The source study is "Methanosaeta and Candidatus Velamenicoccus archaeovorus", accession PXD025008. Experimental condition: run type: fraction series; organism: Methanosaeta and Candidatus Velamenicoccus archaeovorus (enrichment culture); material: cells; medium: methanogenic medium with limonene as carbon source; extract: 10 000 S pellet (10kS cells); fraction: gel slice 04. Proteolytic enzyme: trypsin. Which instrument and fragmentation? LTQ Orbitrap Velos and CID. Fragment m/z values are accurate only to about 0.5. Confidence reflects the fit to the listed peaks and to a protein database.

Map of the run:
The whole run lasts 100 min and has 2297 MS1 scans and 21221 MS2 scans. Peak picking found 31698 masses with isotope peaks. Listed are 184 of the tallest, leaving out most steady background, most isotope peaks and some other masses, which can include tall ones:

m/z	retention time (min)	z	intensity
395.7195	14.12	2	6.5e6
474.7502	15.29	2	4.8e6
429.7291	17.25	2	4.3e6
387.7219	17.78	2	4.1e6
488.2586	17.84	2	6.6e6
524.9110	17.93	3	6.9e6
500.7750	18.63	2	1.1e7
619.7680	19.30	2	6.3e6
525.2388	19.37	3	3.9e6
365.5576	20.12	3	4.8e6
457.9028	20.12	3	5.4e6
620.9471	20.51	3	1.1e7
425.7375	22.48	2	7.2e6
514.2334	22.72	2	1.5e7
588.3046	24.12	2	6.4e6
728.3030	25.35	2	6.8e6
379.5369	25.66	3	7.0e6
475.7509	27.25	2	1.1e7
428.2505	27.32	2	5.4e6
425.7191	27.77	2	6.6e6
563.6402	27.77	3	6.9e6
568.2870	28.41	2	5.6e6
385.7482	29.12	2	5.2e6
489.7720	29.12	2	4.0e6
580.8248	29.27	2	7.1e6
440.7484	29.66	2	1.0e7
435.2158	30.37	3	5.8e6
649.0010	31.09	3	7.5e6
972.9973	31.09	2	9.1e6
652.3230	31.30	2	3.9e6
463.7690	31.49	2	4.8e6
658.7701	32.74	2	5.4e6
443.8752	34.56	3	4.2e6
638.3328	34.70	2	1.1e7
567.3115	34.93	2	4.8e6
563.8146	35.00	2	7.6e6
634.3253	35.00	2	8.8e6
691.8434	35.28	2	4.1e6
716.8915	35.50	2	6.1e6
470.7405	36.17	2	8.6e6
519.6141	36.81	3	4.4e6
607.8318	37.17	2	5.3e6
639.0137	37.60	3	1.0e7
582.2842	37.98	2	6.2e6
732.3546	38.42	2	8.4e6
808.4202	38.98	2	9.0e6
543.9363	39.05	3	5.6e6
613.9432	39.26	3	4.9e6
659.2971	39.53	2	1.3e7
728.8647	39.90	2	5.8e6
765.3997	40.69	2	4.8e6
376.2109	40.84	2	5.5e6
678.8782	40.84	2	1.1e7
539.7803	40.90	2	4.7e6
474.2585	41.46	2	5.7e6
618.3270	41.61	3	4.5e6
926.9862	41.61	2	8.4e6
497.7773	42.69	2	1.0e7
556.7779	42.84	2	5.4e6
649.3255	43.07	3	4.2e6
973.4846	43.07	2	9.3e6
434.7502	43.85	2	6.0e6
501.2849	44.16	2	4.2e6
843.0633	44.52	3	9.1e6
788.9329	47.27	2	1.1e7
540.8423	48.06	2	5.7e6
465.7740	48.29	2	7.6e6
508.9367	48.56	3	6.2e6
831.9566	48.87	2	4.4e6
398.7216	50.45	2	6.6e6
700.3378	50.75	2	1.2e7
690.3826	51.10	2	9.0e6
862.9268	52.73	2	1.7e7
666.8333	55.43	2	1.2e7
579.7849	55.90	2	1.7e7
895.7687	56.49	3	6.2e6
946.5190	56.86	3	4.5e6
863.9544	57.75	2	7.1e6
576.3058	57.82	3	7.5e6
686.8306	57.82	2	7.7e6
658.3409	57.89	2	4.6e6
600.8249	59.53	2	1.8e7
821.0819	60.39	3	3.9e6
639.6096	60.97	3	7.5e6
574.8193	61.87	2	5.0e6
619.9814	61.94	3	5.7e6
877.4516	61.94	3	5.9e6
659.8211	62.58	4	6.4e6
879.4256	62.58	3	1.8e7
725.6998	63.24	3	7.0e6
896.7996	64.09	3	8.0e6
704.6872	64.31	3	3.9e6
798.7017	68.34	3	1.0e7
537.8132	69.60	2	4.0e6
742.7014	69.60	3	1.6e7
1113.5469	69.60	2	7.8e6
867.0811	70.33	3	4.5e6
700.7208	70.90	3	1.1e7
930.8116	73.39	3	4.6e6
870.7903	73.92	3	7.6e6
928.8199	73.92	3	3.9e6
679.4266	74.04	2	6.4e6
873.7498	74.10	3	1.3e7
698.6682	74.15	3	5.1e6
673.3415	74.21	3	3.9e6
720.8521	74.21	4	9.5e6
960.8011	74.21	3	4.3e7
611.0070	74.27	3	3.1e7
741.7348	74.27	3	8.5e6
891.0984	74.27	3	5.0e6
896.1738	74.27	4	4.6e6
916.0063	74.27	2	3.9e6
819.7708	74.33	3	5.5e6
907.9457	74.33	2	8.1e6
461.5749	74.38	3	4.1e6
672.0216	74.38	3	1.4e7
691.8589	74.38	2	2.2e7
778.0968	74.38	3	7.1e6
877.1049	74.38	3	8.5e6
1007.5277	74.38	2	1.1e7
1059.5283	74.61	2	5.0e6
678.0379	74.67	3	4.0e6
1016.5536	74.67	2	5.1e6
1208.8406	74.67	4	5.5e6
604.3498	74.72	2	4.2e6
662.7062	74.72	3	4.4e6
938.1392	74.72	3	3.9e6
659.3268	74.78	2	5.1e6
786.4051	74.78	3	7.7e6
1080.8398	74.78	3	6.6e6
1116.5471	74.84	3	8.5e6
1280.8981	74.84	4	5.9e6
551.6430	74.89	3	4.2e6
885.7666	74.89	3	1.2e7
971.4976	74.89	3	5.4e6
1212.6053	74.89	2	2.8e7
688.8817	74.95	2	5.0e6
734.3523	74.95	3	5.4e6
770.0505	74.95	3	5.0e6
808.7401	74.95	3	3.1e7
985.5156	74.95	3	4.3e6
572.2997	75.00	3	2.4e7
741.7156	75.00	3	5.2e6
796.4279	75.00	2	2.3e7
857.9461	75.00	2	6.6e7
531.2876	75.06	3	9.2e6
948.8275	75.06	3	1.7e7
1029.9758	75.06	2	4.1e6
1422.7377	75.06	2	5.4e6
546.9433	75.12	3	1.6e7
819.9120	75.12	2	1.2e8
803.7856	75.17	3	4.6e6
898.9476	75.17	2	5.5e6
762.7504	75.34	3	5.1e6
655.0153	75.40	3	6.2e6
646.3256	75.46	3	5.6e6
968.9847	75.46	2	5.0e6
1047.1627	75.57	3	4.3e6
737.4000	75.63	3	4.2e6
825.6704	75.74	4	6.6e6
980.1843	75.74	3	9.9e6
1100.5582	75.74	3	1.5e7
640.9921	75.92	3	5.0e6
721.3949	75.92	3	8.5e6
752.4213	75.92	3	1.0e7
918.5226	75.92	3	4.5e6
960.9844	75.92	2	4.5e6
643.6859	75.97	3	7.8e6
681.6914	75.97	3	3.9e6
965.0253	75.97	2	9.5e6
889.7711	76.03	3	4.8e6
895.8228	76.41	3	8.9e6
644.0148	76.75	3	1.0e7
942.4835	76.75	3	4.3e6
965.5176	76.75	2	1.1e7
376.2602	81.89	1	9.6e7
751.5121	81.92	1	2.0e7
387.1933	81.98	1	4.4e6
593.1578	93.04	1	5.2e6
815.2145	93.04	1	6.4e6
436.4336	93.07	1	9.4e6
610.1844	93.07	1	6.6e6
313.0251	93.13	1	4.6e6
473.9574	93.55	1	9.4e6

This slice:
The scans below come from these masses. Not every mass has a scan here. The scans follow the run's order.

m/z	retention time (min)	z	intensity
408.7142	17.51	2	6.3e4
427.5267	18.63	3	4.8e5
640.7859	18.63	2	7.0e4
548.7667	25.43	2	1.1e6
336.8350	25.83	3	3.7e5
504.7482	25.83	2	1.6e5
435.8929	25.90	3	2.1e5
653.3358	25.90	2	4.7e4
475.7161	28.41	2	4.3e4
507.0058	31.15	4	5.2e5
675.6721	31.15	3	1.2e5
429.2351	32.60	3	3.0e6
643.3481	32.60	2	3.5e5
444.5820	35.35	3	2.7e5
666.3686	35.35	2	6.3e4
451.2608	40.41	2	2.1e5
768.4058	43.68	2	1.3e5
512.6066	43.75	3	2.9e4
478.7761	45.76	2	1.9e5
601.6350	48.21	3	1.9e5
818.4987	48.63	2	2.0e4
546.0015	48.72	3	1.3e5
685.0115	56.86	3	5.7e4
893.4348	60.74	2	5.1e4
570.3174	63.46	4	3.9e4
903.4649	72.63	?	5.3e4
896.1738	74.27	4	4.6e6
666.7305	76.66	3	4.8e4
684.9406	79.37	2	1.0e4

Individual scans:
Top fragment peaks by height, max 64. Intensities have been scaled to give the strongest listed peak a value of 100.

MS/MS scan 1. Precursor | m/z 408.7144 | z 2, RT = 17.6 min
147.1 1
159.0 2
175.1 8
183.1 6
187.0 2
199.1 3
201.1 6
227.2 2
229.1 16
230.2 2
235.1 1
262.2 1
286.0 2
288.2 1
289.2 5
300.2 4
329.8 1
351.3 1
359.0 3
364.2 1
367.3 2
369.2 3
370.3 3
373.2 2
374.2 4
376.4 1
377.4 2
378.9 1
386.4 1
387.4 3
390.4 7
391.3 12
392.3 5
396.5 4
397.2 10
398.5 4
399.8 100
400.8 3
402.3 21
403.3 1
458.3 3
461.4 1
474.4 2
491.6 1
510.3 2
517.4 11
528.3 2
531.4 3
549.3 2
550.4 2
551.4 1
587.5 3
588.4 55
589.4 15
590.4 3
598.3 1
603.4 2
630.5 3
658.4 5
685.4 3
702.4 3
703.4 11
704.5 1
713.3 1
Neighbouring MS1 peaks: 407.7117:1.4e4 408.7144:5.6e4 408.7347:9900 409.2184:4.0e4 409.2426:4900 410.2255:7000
Top hit: LDGELNR
Match confidence: 0.99
Other candidates: nothing close
Identified fragments: y(1) (175.1); a(2) (201.1); b(2) (229.1); y(2) (289.2); b(4)-H2O (397.2); precursor-H2O++ (399.8); y(3) (402.3); y(3) M+1 (403.3); y(4) (531.4); y(5) (588.4); y(5) M+1 (589.4); y(6)-H2O (685.4); y(6) (703.4); y(6) M+1 (704.5)

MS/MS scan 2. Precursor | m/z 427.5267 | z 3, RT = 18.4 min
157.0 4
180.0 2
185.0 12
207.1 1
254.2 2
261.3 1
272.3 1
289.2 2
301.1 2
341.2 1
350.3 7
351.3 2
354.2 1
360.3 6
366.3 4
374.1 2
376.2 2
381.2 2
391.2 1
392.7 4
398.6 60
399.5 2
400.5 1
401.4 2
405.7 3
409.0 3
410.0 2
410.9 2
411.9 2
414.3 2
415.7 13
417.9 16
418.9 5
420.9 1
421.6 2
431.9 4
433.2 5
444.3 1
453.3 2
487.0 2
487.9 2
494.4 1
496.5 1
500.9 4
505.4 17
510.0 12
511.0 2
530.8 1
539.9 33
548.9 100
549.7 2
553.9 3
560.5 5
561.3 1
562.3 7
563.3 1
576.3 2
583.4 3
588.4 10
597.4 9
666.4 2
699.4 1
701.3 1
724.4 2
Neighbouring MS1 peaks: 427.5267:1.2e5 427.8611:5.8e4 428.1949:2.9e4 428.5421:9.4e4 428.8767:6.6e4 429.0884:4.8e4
Top hit: SPSFYHEGSGGR
Match confidence: 0.99
Other candidates: nothing close
Identified fragments: b(2) (185.0); b(3)-H2O (254.2); y(7)++ (350.3); y(11)+++ (398.6); b(7)-H2O++ (415.7); y(8)++ (431.9); y(5) (433.2); y(9)++ (505.4); y(10)-H2O++ (539.9); y(10)++ (548.9); b(11)++ (553.9); y(6) (562.3); y(6) M+1 (563.3); y(11)-H2O++ (588.4); y(11)++ (597.4)

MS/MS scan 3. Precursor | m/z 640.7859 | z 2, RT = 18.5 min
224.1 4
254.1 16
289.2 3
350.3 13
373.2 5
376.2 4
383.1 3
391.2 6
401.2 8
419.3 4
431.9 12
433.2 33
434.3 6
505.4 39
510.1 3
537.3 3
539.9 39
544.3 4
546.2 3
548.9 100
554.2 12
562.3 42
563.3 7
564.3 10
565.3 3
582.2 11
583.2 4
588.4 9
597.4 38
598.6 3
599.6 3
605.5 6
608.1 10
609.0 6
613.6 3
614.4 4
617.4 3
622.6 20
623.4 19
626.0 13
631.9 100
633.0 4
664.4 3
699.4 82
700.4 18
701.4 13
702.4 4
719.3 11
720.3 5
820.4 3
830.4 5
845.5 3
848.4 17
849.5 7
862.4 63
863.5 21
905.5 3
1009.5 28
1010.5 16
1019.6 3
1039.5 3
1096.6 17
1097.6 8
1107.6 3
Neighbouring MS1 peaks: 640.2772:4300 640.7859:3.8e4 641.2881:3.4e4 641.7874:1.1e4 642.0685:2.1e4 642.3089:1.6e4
The same neutral mass as scan 2, in a different charge state and at about the same time. Shared peaks include scan 2's y(5), y(6), y(7)++, y(8)++, y(9)++, y(10)++ and y(11)++.
Top hit: SPSFYHEGSGGR
Match confidence: 0.99
Other candidates: nothing close
Identified fragments: b(3)-H2O (254.1); y(3) (289.2); y(7)++ (350.3); y(4) (376.2); a(4) (391.2); b(4)-H2O (401.2); b(4) (419.3); y(8)++ (431.9); y(5) (433.2); y(5) M+1 (434.3); y(9)++ (505.4); y(10)-H2O++ (539.9); y(6)-H2O (544.3); y(10)++ (548.9); a(5) (554.2); y(6) (562.3); y(6) M+1 (563.3); b(5)-H2O (564.3); b(5)-H2O M+1 (565.3); b(5) (582.2); b(5) M+1 (583.2); y(11)-H2O++ (588.4); y(11)++ (597.4); precursor-H2O++ (631.9); y(7) (699.4); y(7) M+1 (700.4); b(6) (719.3); b(6) M+1 (720.3); a(7) (820.4); b(7)-H2O (830.4); y(8)-NH3 (845.5); b(7) (848.4); b(7) M+1 (849.5); y(8) (862.4); y(8) M+1 (863.5); b(8) (905.5); y(9) (1009.5); y(9) M+1 (1010.5); y(10) (1096.6); y(10) M+1 (1097.6)

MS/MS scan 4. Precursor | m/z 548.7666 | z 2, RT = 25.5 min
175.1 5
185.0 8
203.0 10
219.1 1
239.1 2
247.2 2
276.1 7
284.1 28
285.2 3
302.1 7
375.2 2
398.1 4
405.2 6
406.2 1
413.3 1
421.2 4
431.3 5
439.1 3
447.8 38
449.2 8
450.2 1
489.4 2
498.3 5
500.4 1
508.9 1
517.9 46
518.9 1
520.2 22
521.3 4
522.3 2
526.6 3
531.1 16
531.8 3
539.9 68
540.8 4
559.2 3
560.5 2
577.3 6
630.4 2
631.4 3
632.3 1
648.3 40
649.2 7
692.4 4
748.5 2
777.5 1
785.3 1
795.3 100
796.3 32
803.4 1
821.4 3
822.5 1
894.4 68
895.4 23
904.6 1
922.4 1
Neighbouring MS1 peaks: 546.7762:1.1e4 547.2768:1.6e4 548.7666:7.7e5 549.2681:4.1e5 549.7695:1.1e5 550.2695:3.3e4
Top hit: TTVFQDETR
Match confidence: 0.99
Other candidates: nothing close
Identified fragments: b(2)-H2O (185.0); b(2) (203.0); y(2) (276.1); b(3)-H2O (284.1); b(3) (302.1); y(6)++ (398.1); y(3) (405.2); y(3) M+1 (406.2); a(4) (421.2); b(4)-H2O (431.3); y(7)++ (447.8); b(4) (449.2); b(4) M+1 (450.2); y(8)++ (498.3); y(4) (520.2); y(4) M+1 (521.3); precursor-H2O++ (539.9); b(5)-H2O (559.2); b(5) (577.3); y(5) (648.3); y(5) M+1 (649.2); b(6) (692.4); y(6) (795.3); y(6) M+1 (796.3); b(7) (821.4); b(7) M+1 (822.5); y(7) (894.4); y(7) M+1 (895.4); b(8) (922.4)

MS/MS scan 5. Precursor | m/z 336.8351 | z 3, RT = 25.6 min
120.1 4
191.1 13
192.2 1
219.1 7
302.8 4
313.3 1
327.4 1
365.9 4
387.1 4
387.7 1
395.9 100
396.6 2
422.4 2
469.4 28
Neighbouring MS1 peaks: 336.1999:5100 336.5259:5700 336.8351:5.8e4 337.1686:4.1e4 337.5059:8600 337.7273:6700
Top hit: AFWGDKER
Match confidence: 0.90
Other candidates: nothing close
Identified fragments: imm(F) (120.1); a(2) (191.1); b(2) (219.1); y(5)++ (302.8); y(6)++ (395.9); y(7)++ (469.4)

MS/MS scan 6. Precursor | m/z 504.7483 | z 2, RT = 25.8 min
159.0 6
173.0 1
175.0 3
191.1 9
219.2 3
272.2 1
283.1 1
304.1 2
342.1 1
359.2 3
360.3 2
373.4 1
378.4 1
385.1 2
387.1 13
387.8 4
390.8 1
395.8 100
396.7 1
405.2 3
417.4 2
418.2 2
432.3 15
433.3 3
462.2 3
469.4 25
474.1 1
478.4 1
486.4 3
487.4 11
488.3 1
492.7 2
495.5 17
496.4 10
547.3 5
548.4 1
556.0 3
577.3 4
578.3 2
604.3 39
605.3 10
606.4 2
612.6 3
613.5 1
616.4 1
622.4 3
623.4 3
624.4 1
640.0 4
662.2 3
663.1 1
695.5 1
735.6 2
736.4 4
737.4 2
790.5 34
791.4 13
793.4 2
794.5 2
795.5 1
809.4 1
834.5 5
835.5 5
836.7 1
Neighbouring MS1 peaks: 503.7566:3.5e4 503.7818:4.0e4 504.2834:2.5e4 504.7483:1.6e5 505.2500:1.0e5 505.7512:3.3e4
The same neutral mass as scan 5, in a different charge state and at about the same time. Recurring here: scan 5's b(2), y(6)++ and y(7)++.
Top hit: AFWGDKER
Match confidence: 0.99
Other candidates: nothing close
Identified fragments: imm(W) (159.0); y(1) (175.0); a(2) (191.1); b(2) (219.2); y(6)++ (395.8); b(3) (405.2); y(3) (432.3); y(3) M+1 (433.3); b(4) (462.2); y(7)++ (469.4); precursor-H2O++ (495.5); y(4) (547.3); y(4) M+1 (548.4); b(5) (577.3); b(5) M+1 (578.3); y(5) (604.3); y(5) M+1 (605.3); y(6) (790.5); y(6) M+1 (791.4); b(7) (834.5)

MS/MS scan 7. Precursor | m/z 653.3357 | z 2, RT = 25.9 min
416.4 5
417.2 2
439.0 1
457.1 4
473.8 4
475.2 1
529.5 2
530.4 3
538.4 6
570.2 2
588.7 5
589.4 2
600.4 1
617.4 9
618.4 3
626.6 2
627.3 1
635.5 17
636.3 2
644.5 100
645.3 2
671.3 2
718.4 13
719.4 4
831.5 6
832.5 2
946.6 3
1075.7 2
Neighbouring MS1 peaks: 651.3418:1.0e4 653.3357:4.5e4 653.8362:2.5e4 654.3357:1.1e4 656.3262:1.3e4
Top hit: ETEDLTSLNKR
Match confidence: 0.99
Other candidates: nothing close
Identified fragments: y(7)++ (416.4); b(4)-H2O (457.1); y(8)++ (473.8); b(4) (475.2); y(9)-H2O++ (529.5); y(4) (530.4); y(9)++ (538.4); y(5) (617.4); y(5) M+1 (618.4); precursor-H2O++ (644.5); b(6)-H2O (671.3); y(6) (718.4); y(6) M+1 (719.4); y(7) (831.5); y(7) M+1 (832.5); y(8) (946.6)

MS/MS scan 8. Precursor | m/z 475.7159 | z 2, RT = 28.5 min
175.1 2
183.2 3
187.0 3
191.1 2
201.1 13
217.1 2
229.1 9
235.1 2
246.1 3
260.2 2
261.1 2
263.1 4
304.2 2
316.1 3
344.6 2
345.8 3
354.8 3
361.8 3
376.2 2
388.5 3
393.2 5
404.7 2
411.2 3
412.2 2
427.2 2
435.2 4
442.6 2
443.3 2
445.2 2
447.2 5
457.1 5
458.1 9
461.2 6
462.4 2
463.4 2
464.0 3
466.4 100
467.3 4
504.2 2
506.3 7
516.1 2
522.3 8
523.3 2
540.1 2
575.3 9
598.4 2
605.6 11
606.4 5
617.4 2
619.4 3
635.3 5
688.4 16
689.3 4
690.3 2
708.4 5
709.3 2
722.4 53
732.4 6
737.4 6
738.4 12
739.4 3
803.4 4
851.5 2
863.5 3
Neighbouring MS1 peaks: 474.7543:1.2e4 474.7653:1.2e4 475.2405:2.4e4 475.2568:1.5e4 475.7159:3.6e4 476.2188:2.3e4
Top hit: DISEAMER
Match confidence: 0.99
Other candidates: nothing close
Identified fragments: y(1) (175.1); a(2) (201.1); b(2) (229.1); y(2) (304.2); b(3) (316.1); b(4)-H2O (427.2); y(3) (435.2); b(4) (445.2); precursor-H2O++ (466.4); y(4) (506.3); y(5) (635.3); y(6) (722.4)

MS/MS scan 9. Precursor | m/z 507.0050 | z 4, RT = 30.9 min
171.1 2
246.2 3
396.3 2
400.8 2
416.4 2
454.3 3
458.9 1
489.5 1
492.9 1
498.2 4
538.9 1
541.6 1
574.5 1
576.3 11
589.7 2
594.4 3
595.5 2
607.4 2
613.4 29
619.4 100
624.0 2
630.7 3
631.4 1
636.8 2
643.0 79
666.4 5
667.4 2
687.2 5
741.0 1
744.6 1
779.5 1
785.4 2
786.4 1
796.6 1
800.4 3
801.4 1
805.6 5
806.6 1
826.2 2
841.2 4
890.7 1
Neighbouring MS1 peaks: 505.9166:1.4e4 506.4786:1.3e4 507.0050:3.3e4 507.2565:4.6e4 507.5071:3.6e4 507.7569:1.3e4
Top hit: VAESEHGGITQHIGAYEVK
Match confidence: 0.98
Other candidates: nothing close
Identified fragments: b(2) (171.1); y(2) (246.2); y(16)+++ (576.3); y(17)-H2O+++ or y(17)-NH3+++ (613.4); y(17)+++ (619.4); b(12)++ (624.0); y(18)+++ (643.0); y(6) (666.4); y(6) M+1 (667.4); y(13)++ (687.2); b(16)++ (826.2)

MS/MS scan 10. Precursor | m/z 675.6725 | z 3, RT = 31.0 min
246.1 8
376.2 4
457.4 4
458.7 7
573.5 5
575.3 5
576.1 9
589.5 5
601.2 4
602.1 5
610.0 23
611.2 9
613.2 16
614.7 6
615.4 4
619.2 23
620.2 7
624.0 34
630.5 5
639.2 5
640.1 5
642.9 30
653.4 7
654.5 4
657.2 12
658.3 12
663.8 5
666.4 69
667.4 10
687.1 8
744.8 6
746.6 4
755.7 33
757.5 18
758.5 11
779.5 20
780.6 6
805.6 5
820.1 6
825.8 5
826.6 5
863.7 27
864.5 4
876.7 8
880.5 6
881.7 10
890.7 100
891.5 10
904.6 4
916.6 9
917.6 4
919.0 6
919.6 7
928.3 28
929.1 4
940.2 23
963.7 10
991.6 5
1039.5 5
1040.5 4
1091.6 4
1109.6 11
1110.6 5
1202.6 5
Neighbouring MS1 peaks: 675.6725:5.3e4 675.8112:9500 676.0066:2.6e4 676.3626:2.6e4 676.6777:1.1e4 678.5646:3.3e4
Same neutral mass as scan 9, at another charge and at about the same time. Recurring here: scan 9's b(12)++, y(2), y(6), y(13)++, y(16)+++, y(17)+++ and y(18)+++.
Top hit: VAESEHGGITQHIGAYEVK
Match confidence: 0.99
Other candidates: nothing close
Identified fragments: y(2) (246.1); y(10)++ (573.5); y(16)+++ (576.1); y(17)+++ (619.2); b(12)++ (624.0); y(18)+++ (642.9); b(6) (653.4); b(6) M+1 (654.5); y(12)++ (658.3); y(6) (666.4); y(6) M+1 (667.4); y(13)++ (687.1); y(14)++ (755.7); y(7) (779.5); y(7) M+1 (780.6); y(15)++ (820.1); y(16)++ (863.7); b(9) (880.5); b(17)-H2O++ (881.7); b(17)++ (890.7); y(8) (916.6); y(8) M+1 (917.6); y(17)++ (928.3); b(18)++ (940.2); y(18)++ (963.7); b(11)-H2O (1091.6); b(11) (1109.6); b(11) M+1 (1110.6)

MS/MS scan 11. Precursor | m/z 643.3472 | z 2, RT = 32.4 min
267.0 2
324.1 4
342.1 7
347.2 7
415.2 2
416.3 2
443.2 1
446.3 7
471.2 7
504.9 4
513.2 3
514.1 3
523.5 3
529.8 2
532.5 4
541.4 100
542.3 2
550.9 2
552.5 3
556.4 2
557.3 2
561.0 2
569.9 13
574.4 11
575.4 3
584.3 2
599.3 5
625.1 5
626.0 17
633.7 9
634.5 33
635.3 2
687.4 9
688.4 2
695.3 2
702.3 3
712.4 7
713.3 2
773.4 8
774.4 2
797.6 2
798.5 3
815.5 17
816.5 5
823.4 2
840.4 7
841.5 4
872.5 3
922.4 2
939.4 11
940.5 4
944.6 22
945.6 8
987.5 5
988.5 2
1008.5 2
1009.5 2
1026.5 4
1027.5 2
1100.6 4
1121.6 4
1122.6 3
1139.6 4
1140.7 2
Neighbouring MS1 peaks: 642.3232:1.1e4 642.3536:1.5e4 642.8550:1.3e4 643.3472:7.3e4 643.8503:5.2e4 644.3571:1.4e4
Top hit: FGHEQLQVSIK
Match confidence: 0.99
Other candidates: nothing close
Identified fragments: b(3)-H2O (324.1); b(3) (342.1); y(3) (347.2); y(4) (446.3); b(4) (471.2); y(9)++ (541.4); y(10)++ (569.9); y(5) (574.4); y(5) M+1 (575.4); b(5) (599.3); precursor-H2O++ (634.5); y(6) (687.4); y(6) M+1 (688.4); b(6)-NH3 (695.3); b(6) (712.4); b(6) M+1 (713.3); y(7)-NH3 (798.5); y(7) (815.5); y(7) M+1 (816.5); b(7)-NH3 (823.4); b(7) (840.4); b(7) M+1 (841.5); b(8)-NH3 (922.4); b(8) (939.4); b(8) M+1 (940.5); y(8) (944.6); y(8) M+1 (945.6); b(9)-H2O (1008.5); b(9) (1026.5); b(9) M+1 (1027.5); b(10) (1139.6); b(10) M+1 (1140.7)

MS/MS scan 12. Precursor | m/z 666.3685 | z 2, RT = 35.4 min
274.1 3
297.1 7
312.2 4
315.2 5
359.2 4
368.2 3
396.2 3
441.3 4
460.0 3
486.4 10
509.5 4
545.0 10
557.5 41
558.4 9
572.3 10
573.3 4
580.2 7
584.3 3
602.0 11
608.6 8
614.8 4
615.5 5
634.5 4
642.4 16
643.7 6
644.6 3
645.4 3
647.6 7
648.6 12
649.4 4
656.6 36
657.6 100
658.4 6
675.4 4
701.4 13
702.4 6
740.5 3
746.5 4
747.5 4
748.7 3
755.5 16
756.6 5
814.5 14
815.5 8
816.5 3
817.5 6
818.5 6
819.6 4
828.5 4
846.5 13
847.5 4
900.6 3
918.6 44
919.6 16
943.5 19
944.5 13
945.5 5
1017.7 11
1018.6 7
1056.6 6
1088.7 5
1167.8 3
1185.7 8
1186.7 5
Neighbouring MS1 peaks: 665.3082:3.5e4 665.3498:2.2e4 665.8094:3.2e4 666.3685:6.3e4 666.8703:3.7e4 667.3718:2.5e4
Top hit: ENAVYLRPLEK
Match confidence: 0.99
Other candidates: nothing close
Identified fragments: b(3)-H2O (297.1); b(3) (315.2); b(4)-H2O (396.2); y(7)++ (460.0); y(4) (486.4); y(8)++ (509.5); y(9)++ (545.0); y(10)++ (602.0); y(5) (642.4); precursor-H2O++ (657.6); y(6) (755.5); y(6) M+1 (756.6); b(7)-H2O (828.5); b(7) (846.5); b(7) M+1 (847.5); y(7)-H2O (900.6); y(7) (918.6); y(7) M+1 (919.6); b(8) (943.5); b(8) M+1 (944.5); y(8) (1017.7); y(8) M+1 (1018.6); b(9) (1056.6); y(9) (1088.7); b(10)-H2O (1167.8)

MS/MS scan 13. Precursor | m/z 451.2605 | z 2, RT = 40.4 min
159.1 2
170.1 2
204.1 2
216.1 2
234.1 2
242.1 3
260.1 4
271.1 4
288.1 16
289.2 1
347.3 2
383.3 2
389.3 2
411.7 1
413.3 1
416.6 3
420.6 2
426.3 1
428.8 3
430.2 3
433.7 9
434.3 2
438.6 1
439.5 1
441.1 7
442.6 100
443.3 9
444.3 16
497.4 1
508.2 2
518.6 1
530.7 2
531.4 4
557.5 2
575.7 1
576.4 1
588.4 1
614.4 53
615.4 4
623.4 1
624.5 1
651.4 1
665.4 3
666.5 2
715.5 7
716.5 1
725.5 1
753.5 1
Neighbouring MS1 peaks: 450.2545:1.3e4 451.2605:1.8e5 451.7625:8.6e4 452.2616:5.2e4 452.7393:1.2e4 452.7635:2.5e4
Top hit: WTGIPLSK
Match confidence: 0.99
Other candidates: nothing close
Identified fragments: y(2)-H2O (216.1); y(2) (234.1); a(2) (260.1); b(2)-NH3 (271.1); b(2) (288.1); a(4) (430.2); precursor-H2O++ (442.6); y(4) (444.3); y(6) (614.4); y(6) M+1 (615.4); y(7) (715.5); y(7) M+1 (716.5)

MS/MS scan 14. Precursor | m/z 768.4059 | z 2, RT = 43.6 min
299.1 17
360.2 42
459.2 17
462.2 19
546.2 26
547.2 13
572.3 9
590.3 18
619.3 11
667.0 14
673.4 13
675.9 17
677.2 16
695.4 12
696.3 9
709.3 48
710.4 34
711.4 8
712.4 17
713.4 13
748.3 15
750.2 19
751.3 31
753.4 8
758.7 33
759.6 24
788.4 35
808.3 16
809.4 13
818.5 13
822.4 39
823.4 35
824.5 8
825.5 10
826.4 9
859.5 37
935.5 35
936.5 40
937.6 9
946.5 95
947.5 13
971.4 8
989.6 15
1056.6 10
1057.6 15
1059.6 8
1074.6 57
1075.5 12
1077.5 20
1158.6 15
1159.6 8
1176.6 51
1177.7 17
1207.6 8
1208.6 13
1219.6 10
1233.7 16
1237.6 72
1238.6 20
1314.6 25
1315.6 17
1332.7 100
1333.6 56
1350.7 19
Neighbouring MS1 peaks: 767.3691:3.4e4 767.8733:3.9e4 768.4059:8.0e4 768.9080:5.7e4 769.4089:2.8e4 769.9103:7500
Top hit: GQIYQSADTLVGVGK
Match confidence: 0.99
Other candidates: nothing close
Identified fragments: b(3) (299.1); y(4) (360.2); y(5) (459.2); b(4) (462.2); y(6) (572.3); b(5) (590.3); y(12)++ (619.3); y(7) (673.4); y(13)++ (675.9); b(6) (677.2); b(7) (748.3); y(8) (788.4); y(9) (859.5); y(10) (946.5); y(10) M+1 (947.5); y(11)-NH3 (1057.6); b(10)-H2O (1059.6); y(11) (1074.6); y(11) M+1 (1075.5); b(10) (1077.5); b(11)-H2O (1158.6); b(11) (1176.6); b(11) M+1 (1177.7); b(12) (1233.7); y(12) (1237.6); y(12) M+1 (1238.6); b(13)-H2O (1314.6); b(13) (1332.7); b(13) M+1 (1333.6); y(13) (1350.7)

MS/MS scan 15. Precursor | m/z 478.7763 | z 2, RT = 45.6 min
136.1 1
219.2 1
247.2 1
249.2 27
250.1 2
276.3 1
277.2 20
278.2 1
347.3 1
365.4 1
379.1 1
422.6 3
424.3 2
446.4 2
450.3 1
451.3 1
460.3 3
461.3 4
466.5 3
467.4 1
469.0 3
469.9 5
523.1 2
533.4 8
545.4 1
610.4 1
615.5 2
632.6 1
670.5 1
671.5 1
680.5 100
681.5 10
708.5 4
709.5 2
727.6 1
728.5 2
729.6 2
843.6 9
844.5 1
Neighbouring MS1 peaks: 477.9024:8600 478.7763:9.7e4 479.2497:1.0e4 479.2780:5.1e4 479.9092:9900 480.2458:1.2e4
Top hit: IYFSVISK
Match confidence: 0.99
Other candidates: nothing close
Identified fragments: a(2) (249.2); b(2) (277.2); y(7)++ (422.6); b(3) (424.3); precursor-H2O++ (469.9); y(5) (533.4); y(6) (680.5); y(6) M+1 (681.5); y(7) (843.6); y(7) M+1 (844.5)

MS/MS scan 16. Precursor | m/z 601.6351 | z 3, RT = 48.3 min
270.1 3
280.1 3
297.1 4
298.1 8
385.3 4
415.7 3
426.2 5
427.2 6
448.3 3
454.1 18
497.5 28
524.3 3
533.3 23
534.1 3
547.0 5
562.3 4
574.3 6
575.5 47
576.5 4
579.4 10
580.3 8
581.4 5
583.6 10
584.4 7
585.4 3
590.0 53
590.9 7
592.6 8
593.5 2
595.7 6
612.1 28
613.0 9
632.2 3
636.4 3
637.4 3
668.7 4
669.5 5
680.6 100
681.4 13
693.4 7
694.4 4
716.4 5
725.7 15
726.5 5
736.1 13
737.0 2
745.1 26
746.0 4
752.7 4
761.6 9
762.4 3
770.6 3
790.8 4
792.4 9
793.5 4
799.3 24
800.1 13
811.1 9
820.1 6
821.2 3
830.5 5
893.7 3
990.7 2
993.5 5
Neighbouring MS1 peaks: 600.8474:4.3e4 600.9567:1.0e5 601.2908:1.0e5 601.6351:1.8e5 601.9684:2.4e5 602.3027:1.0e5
Top hit: QWEPIGVYNHMTTVK
Match confidence: 0.99
Other candidates: nothing close
Identified fragments: b(2)-H2O (297.1); b(2)-NH3 (298.1); b(3)-H2O (426.2); b(3)-NH3 (427.2); y(4) (448.3); y(12)+++ (454.1); y(8)++ (497.5); y(9)++ (547.0); y(10)++ (575.5); y(5) (579.4); b(5)-H2O (636.4); y(12)++ (680.6); b(6)-H2O (693.4); y(6) (716.4); y(13)++ (745.1); b(7)-H2O (792.4); b(7)-H2O M+1 (793.5); y(7) (830.5); y(8) (993.5)

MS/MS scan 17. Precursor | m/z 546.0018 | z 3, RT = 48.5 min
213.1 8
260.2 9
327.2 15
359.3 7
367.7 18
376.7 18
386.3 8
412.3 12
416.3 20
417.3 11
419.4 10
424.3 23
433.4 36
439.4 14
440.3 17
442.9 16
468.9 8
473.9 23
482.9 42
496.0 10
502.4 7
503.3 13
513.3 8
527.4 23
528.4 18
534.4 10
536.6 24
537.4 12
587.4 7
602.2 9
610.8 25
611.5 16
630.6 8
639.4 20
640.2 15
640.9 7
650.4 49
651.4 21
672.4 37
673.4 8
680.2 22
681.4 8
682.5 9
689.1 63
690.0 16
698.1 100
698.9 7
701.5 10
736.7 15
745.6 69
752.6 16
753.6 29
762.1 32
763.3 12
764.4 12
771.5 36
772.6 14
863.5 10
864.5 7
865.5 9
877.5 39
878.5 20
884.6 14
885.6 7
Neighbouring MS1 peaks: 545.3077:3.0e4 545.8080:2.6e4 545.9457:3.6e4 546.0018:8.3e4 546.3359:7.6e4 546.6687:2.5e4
Top hit: GRGPVATILVQQGVLK
Match confidence: 0.99
Other candidates: nothing close
Identified fragments: y(2) (260.2); y(3) (359.3); b(8)++ (376.7); y(7)++ (386.3); y(4) (416.3); b(9)-H2O++ (424.3); b(9)++ (433.4); y(8)++ (442.9); b(10)++ (482.9); y(5)-NH3 or y(15)+++ (527.4); b(12)++ (610.8); b(13)-H2O++ (630.6); b(7) or b(13)++ (639.4); y(6) (672.4); y(6) M+1 (673.4); b(14)++ (689.1); b(15)++ (745.6); y(7) (771.5); y(7) M+1 (772.6); b(9) (865.5); y(8) (884.6); y(8) M+1 (885.6)

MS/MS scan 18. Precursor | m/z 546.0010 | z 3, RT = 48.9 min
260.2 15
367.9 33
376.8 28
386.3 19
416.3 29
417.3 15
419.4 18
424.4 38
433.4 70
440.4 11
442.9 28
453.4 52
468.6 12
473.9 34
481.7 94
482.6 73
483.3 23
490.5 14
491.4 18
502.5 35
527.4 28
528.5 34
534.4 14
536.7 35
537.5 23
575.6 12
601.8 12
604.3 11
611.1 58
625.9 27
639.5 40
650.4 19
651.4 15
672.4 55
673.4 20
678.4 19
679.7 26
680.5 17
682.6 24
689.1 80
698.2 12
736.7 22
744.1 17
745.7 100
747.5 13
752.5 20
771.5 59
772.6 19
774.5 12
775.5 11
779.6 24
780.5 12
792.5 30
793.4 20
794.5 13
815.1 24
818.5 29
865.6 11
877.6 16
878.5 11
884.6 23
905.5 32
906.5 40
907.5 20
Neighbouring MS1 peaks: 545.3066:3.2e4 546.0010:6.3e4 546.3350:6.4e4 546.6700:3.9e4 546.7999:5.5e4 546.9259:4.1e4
Same precursor as scan 17 and at about the same time. Shared peaks include that scan's b(14)++, b(15)++, y(2), y(4), y(6), y(7), y(8) and y(8)++.
Top hit: GRGPVATILVQQGVLK
Match confidence: 0.99
Other candidates: nothing close
Identified fragments: y(2) (260.2); b(8)-H2O++ (367.9); b(8)++ (376.8); y(4) (416.3); b(9)++ (433.4); y(8)++ (442.9); b(10)-H2O++ (473.9); b(12)++ (611.1); b(13)++ (639.5); y(6) (672.4); y(6) M+1 (673.4); b(14)++ (689.1); b(15)++ (745.7); b(8) (752.5); y(7) (771.5); y(7) M+1 (772.6); b(9) (865.6); y(8) (884.6)

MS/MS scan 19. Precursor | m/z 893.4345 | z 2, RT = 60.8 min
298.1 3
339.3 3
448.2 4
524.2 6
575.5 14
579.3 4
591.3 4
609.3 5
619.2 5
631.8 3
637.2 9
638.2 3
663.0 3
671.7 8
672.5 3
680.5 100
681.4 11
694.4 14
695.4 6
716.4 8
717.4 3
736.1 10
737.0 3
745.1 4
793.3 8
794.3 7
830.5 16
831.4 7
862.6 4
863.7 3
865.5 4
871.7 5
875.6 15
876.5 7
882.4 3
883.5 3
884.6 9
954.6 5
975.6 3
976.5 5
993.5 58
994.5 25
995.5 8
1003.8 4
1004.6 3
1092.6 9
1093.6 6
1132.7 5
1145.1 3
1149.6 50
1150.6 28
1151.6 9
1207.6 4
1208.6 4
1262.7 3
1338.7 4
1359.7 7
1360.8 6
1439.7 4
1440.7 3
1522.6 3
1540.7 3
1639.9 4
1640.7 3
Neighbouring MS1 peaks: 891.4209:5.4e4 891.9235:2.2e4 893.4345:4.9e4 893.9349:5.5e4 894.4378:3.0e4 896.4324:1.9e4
Against scan 16, the neutral mass is about 17.03 Da lighter. Shared peaks include that scan's y(4), y(5), y(6), y(7), y(8), y(10)++, y(12)++ and y(13)++.
Top hit: [-17.0265]-QWEPIGVYNHMTTVK
Match confidence: 0.99
Other candidates: nothing close
Identified fragments: b(2) (298.1); y(4) (448.2); b(4) (524.2); y(10)++ (575.5); y(5) (579.3); a(5) (609.3); y(11)++ (631.8); b(5) (637.2); b(5) M+1 (638.2); y(12)-H2O++ (671.7); y(12)++ (680.5); b(6) (694.4); b(6) M+1 (695.4); y(6) (716.4); y(6) M+1 (717.4); y(13)-H2O++ (736.1); y(13)++ (745.1); b(7) (793.3); y(7) (830.5); y(7) M+1 (831.4); precursor-H2O++ (884.6); y(8)-H2O (975.6); y(8)-NH3 (976.5); y(8) (993.5); y(8) M+1 (994.5); y(9) (1092.6); y(9) M+1 (1093.6); y(10) (1149.6); y(10) M+1 (1150.6); b(10) (1207.6); y(11) (1262.7); b(11) (1338.7); y(12) (1359.7); y(12) M+1 (1360.8); b(12) (1439.7); b(12) M+1 (1440.7); b(13)-H2O (1522.6); b(13) (1540.7); b(14) (1639.9); b(14) M+1 (1640.7)

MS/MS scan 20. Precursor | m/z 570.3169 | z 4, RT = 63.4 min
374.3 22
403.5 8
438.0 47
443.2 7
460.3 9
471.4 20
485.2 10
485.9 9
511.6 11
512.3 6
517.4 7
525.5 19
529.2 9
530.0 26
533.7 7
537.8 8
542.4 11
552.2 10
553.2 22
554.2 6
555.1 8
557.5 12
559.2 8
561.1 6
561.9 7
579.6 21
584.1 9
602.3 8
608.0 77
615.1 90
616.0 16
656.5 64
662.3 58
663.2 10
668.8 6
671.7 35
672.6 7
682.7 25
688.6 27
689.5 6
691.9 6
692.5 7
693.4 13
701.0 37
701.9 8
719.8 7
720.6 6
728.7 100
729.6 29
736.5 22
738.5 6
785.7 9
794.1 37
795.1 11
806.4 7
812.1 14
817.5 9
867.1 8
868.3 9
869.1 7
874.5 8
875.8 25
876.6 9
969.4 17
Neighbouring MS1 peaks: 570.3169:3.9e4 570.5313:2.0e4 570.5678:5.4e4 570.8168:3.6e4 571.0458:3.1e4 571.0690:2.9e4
Top hit: SKQGQYMNLAVLKDDLTLIK
Match confidence: 0.99
Other candidates: nothing close
Identified fragments: b(5)-NH3 (512.3); b(5) (529.2); y(9)++ or y(14)+++ (530.0); y(10)++ (579.6); y(11)++ (615.1); y(12)++ (671.7); y(18)+++ (688.6); b(6) (692.5); y(13)++ (728.7); y(14)++ (794.1); b(7)-NH3 (806.4); y(7) (817.5); y(15)++ (875.8)

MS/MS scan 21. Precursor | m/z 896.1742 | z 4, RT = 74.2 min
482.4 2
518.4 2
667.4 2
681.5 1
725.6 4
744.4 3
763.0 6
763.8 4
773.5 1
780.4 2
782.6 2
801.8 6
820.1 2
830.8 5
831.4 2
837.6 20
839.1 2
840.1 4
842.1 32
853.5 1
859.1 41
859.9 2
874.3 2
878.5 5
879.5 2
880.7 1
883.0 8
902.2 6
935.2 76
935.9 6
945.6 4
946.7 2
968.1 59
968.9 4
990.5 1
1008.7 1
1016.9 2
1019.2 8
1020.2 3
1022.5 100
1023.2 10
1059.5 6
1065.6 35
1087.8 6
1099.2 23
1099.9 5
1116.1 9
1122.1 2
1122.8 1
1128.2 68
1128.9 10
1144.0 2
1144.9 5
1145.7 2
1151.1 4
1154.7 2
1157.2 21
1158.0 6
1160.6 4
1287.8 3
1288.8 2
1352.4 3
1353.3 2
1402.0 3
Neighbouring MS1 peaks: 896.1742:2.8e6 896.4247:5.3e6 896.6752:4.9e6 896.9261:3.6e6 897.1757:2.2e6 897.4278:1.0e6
Top hit: LSSTEYVVEGDDLHFVNNPAMQQFWDDIRR
Match confidence: 0.99
Other candidates: nothing close
Identified fragments: b(5) (518.4); y(21)+++ (859.1); y(23)+++ (935.2); y(15)++ (945.6); y(24)+++ (968.1); y(16)++ (1019.2); y(25)+++ (1022.5); b(10) (1065.6); y(17)++ (1087.8); y(27)+++ (1099.2); y(28)+++ (1128.2); y(29)+++ (1157.2); y(21)++ (1287.8)

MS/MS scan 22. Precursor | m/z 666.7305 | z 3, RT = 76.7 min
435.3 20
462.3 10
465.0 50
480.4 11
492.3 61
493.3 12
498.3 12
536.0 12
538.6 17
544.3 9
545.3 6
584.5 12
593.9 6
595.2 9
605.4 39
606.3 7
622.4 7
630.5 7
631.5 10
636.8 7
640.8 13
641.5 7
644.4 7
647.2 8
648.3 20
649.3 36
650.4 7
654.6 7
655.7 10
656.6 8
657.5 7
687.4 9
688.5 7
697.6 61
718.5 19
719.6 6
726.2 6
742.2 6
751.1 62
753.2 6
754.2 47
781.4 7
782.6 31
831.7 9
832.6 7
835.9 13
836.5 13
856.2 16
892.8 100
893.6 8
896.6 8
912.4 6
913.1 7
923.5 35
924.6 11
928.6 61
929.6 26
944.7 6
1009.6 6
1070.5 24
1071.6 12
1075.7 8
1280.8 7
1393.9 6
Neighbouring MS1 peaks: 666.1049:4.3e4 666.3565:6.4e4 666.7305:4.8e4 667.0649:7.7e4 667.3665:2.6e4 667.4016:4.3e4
Top hit: TILGLPGEAAFPLLIGFLR
Match confidence: 0.99
Other candidates: nothing close
Identified fragments: y(3) (435.3); b(10)++ (462.3); y(8)++ (465.0); b(5)-H2O (480.4); y(4) (492.3); y(4) M+1 (493.3); b(5) (498.3); b(11)++ (536.0); y(9)++ (538.6); b(12)++ (584.5); y(5) (605.4); y(5) M+1 (606.3); b(13)++ (640.8); b(14)++ (697.6); y(6) (718.5); y(6) M+1 (719.6); y(14)++ (751.1); b(15)++ (754.2); b(8) (781.4); b(16)++ (782.6); y(7) (831.7); y(16)++ (835.9); b(17)++ (856.2); y(17)++ (892.8); b(10) (923.5); b(10) M+1 (924.6); y(8) (928.6); y(8) M+1 (929.6); b(11) (1070.5); b(11) M+1 (1071.6); y(9) (1075.7); b(13) (1280.8); b(14) (1393.9)

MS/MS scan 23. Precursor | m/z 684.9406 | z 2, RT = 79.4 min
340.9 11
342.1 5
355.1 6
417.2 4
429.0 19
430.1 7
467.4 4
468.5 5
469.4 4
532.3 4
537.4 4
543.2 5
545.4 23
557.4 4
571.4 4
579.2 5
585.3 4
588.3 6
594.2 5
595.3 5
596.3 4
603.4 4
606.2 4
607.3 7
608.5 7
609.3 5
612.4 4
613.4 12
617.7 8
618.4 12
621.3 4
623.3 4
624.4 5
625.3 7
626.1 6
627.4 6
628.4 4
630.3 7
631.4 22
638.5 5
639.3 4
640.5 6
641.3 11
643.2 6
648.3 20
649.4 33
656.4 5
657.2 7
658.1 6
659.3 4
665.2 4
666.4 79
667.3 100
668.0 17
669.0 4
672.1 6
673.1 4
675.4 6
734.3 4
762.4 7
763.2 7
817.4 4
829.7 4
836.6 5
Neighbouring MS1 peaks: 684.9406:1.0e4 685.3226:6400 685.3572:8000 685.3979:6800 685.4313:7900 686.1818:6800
Top hit: unidentified

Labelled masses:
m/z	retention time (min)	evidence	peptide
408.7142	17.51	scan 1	LDGELNR
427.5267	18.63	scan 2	SPSFYHEGSGGR
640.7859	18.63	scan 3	SPSFYHEGSGGR
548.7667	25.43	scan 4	TTVFQDETR
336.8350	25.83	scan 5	AFWGDKER
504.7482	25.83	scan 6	AFWGDKER
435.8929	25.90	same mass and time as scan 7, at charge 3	ETEDLTSLNKR
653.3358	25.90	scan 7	ETEDLTSLNKR
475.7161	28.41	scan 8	DISEAMER
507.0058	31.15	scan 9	VAESEHGGITQHIGAYEVK
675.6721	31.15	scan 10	VAESEHGGITQHIGAYEVK
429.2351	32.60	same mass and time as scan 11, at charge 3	FGHEQLQVSIK
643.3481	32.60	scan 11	FGHEQLQVSIK
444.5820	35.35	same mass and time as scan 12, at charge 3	ENAVYLRPLEK
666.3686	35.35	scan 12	ENAVYLRPLEK
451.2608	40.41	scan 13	WTGIPLSK
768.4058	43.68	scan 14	GQIYQSADTLVGVGK
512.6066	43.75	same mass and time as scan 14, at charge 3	GQIYQSADTLVGVGK
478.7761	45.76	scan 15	IYFSVISK
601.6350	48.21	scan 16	QWEPIGVYNHMTTVK
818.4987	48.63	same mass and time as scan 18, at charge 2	GRGPVATILVQQGVLK
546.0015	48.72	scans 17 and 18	GRGPVATILVQQGVLK
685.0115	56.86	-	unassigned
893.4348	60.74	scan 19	[-17.0265]-QWEPIGVYNHMTTVK
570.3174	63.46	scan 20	SKQGQYMNLAVLKDDLTLIK
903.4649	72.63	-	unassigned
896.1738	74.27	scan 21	LSSTEYVVEGDDLHFVNNPAMQQFWDDIRR
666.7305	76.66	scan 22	TILGLPGEAAFPLLIGFLR
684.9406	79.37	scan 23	unassigned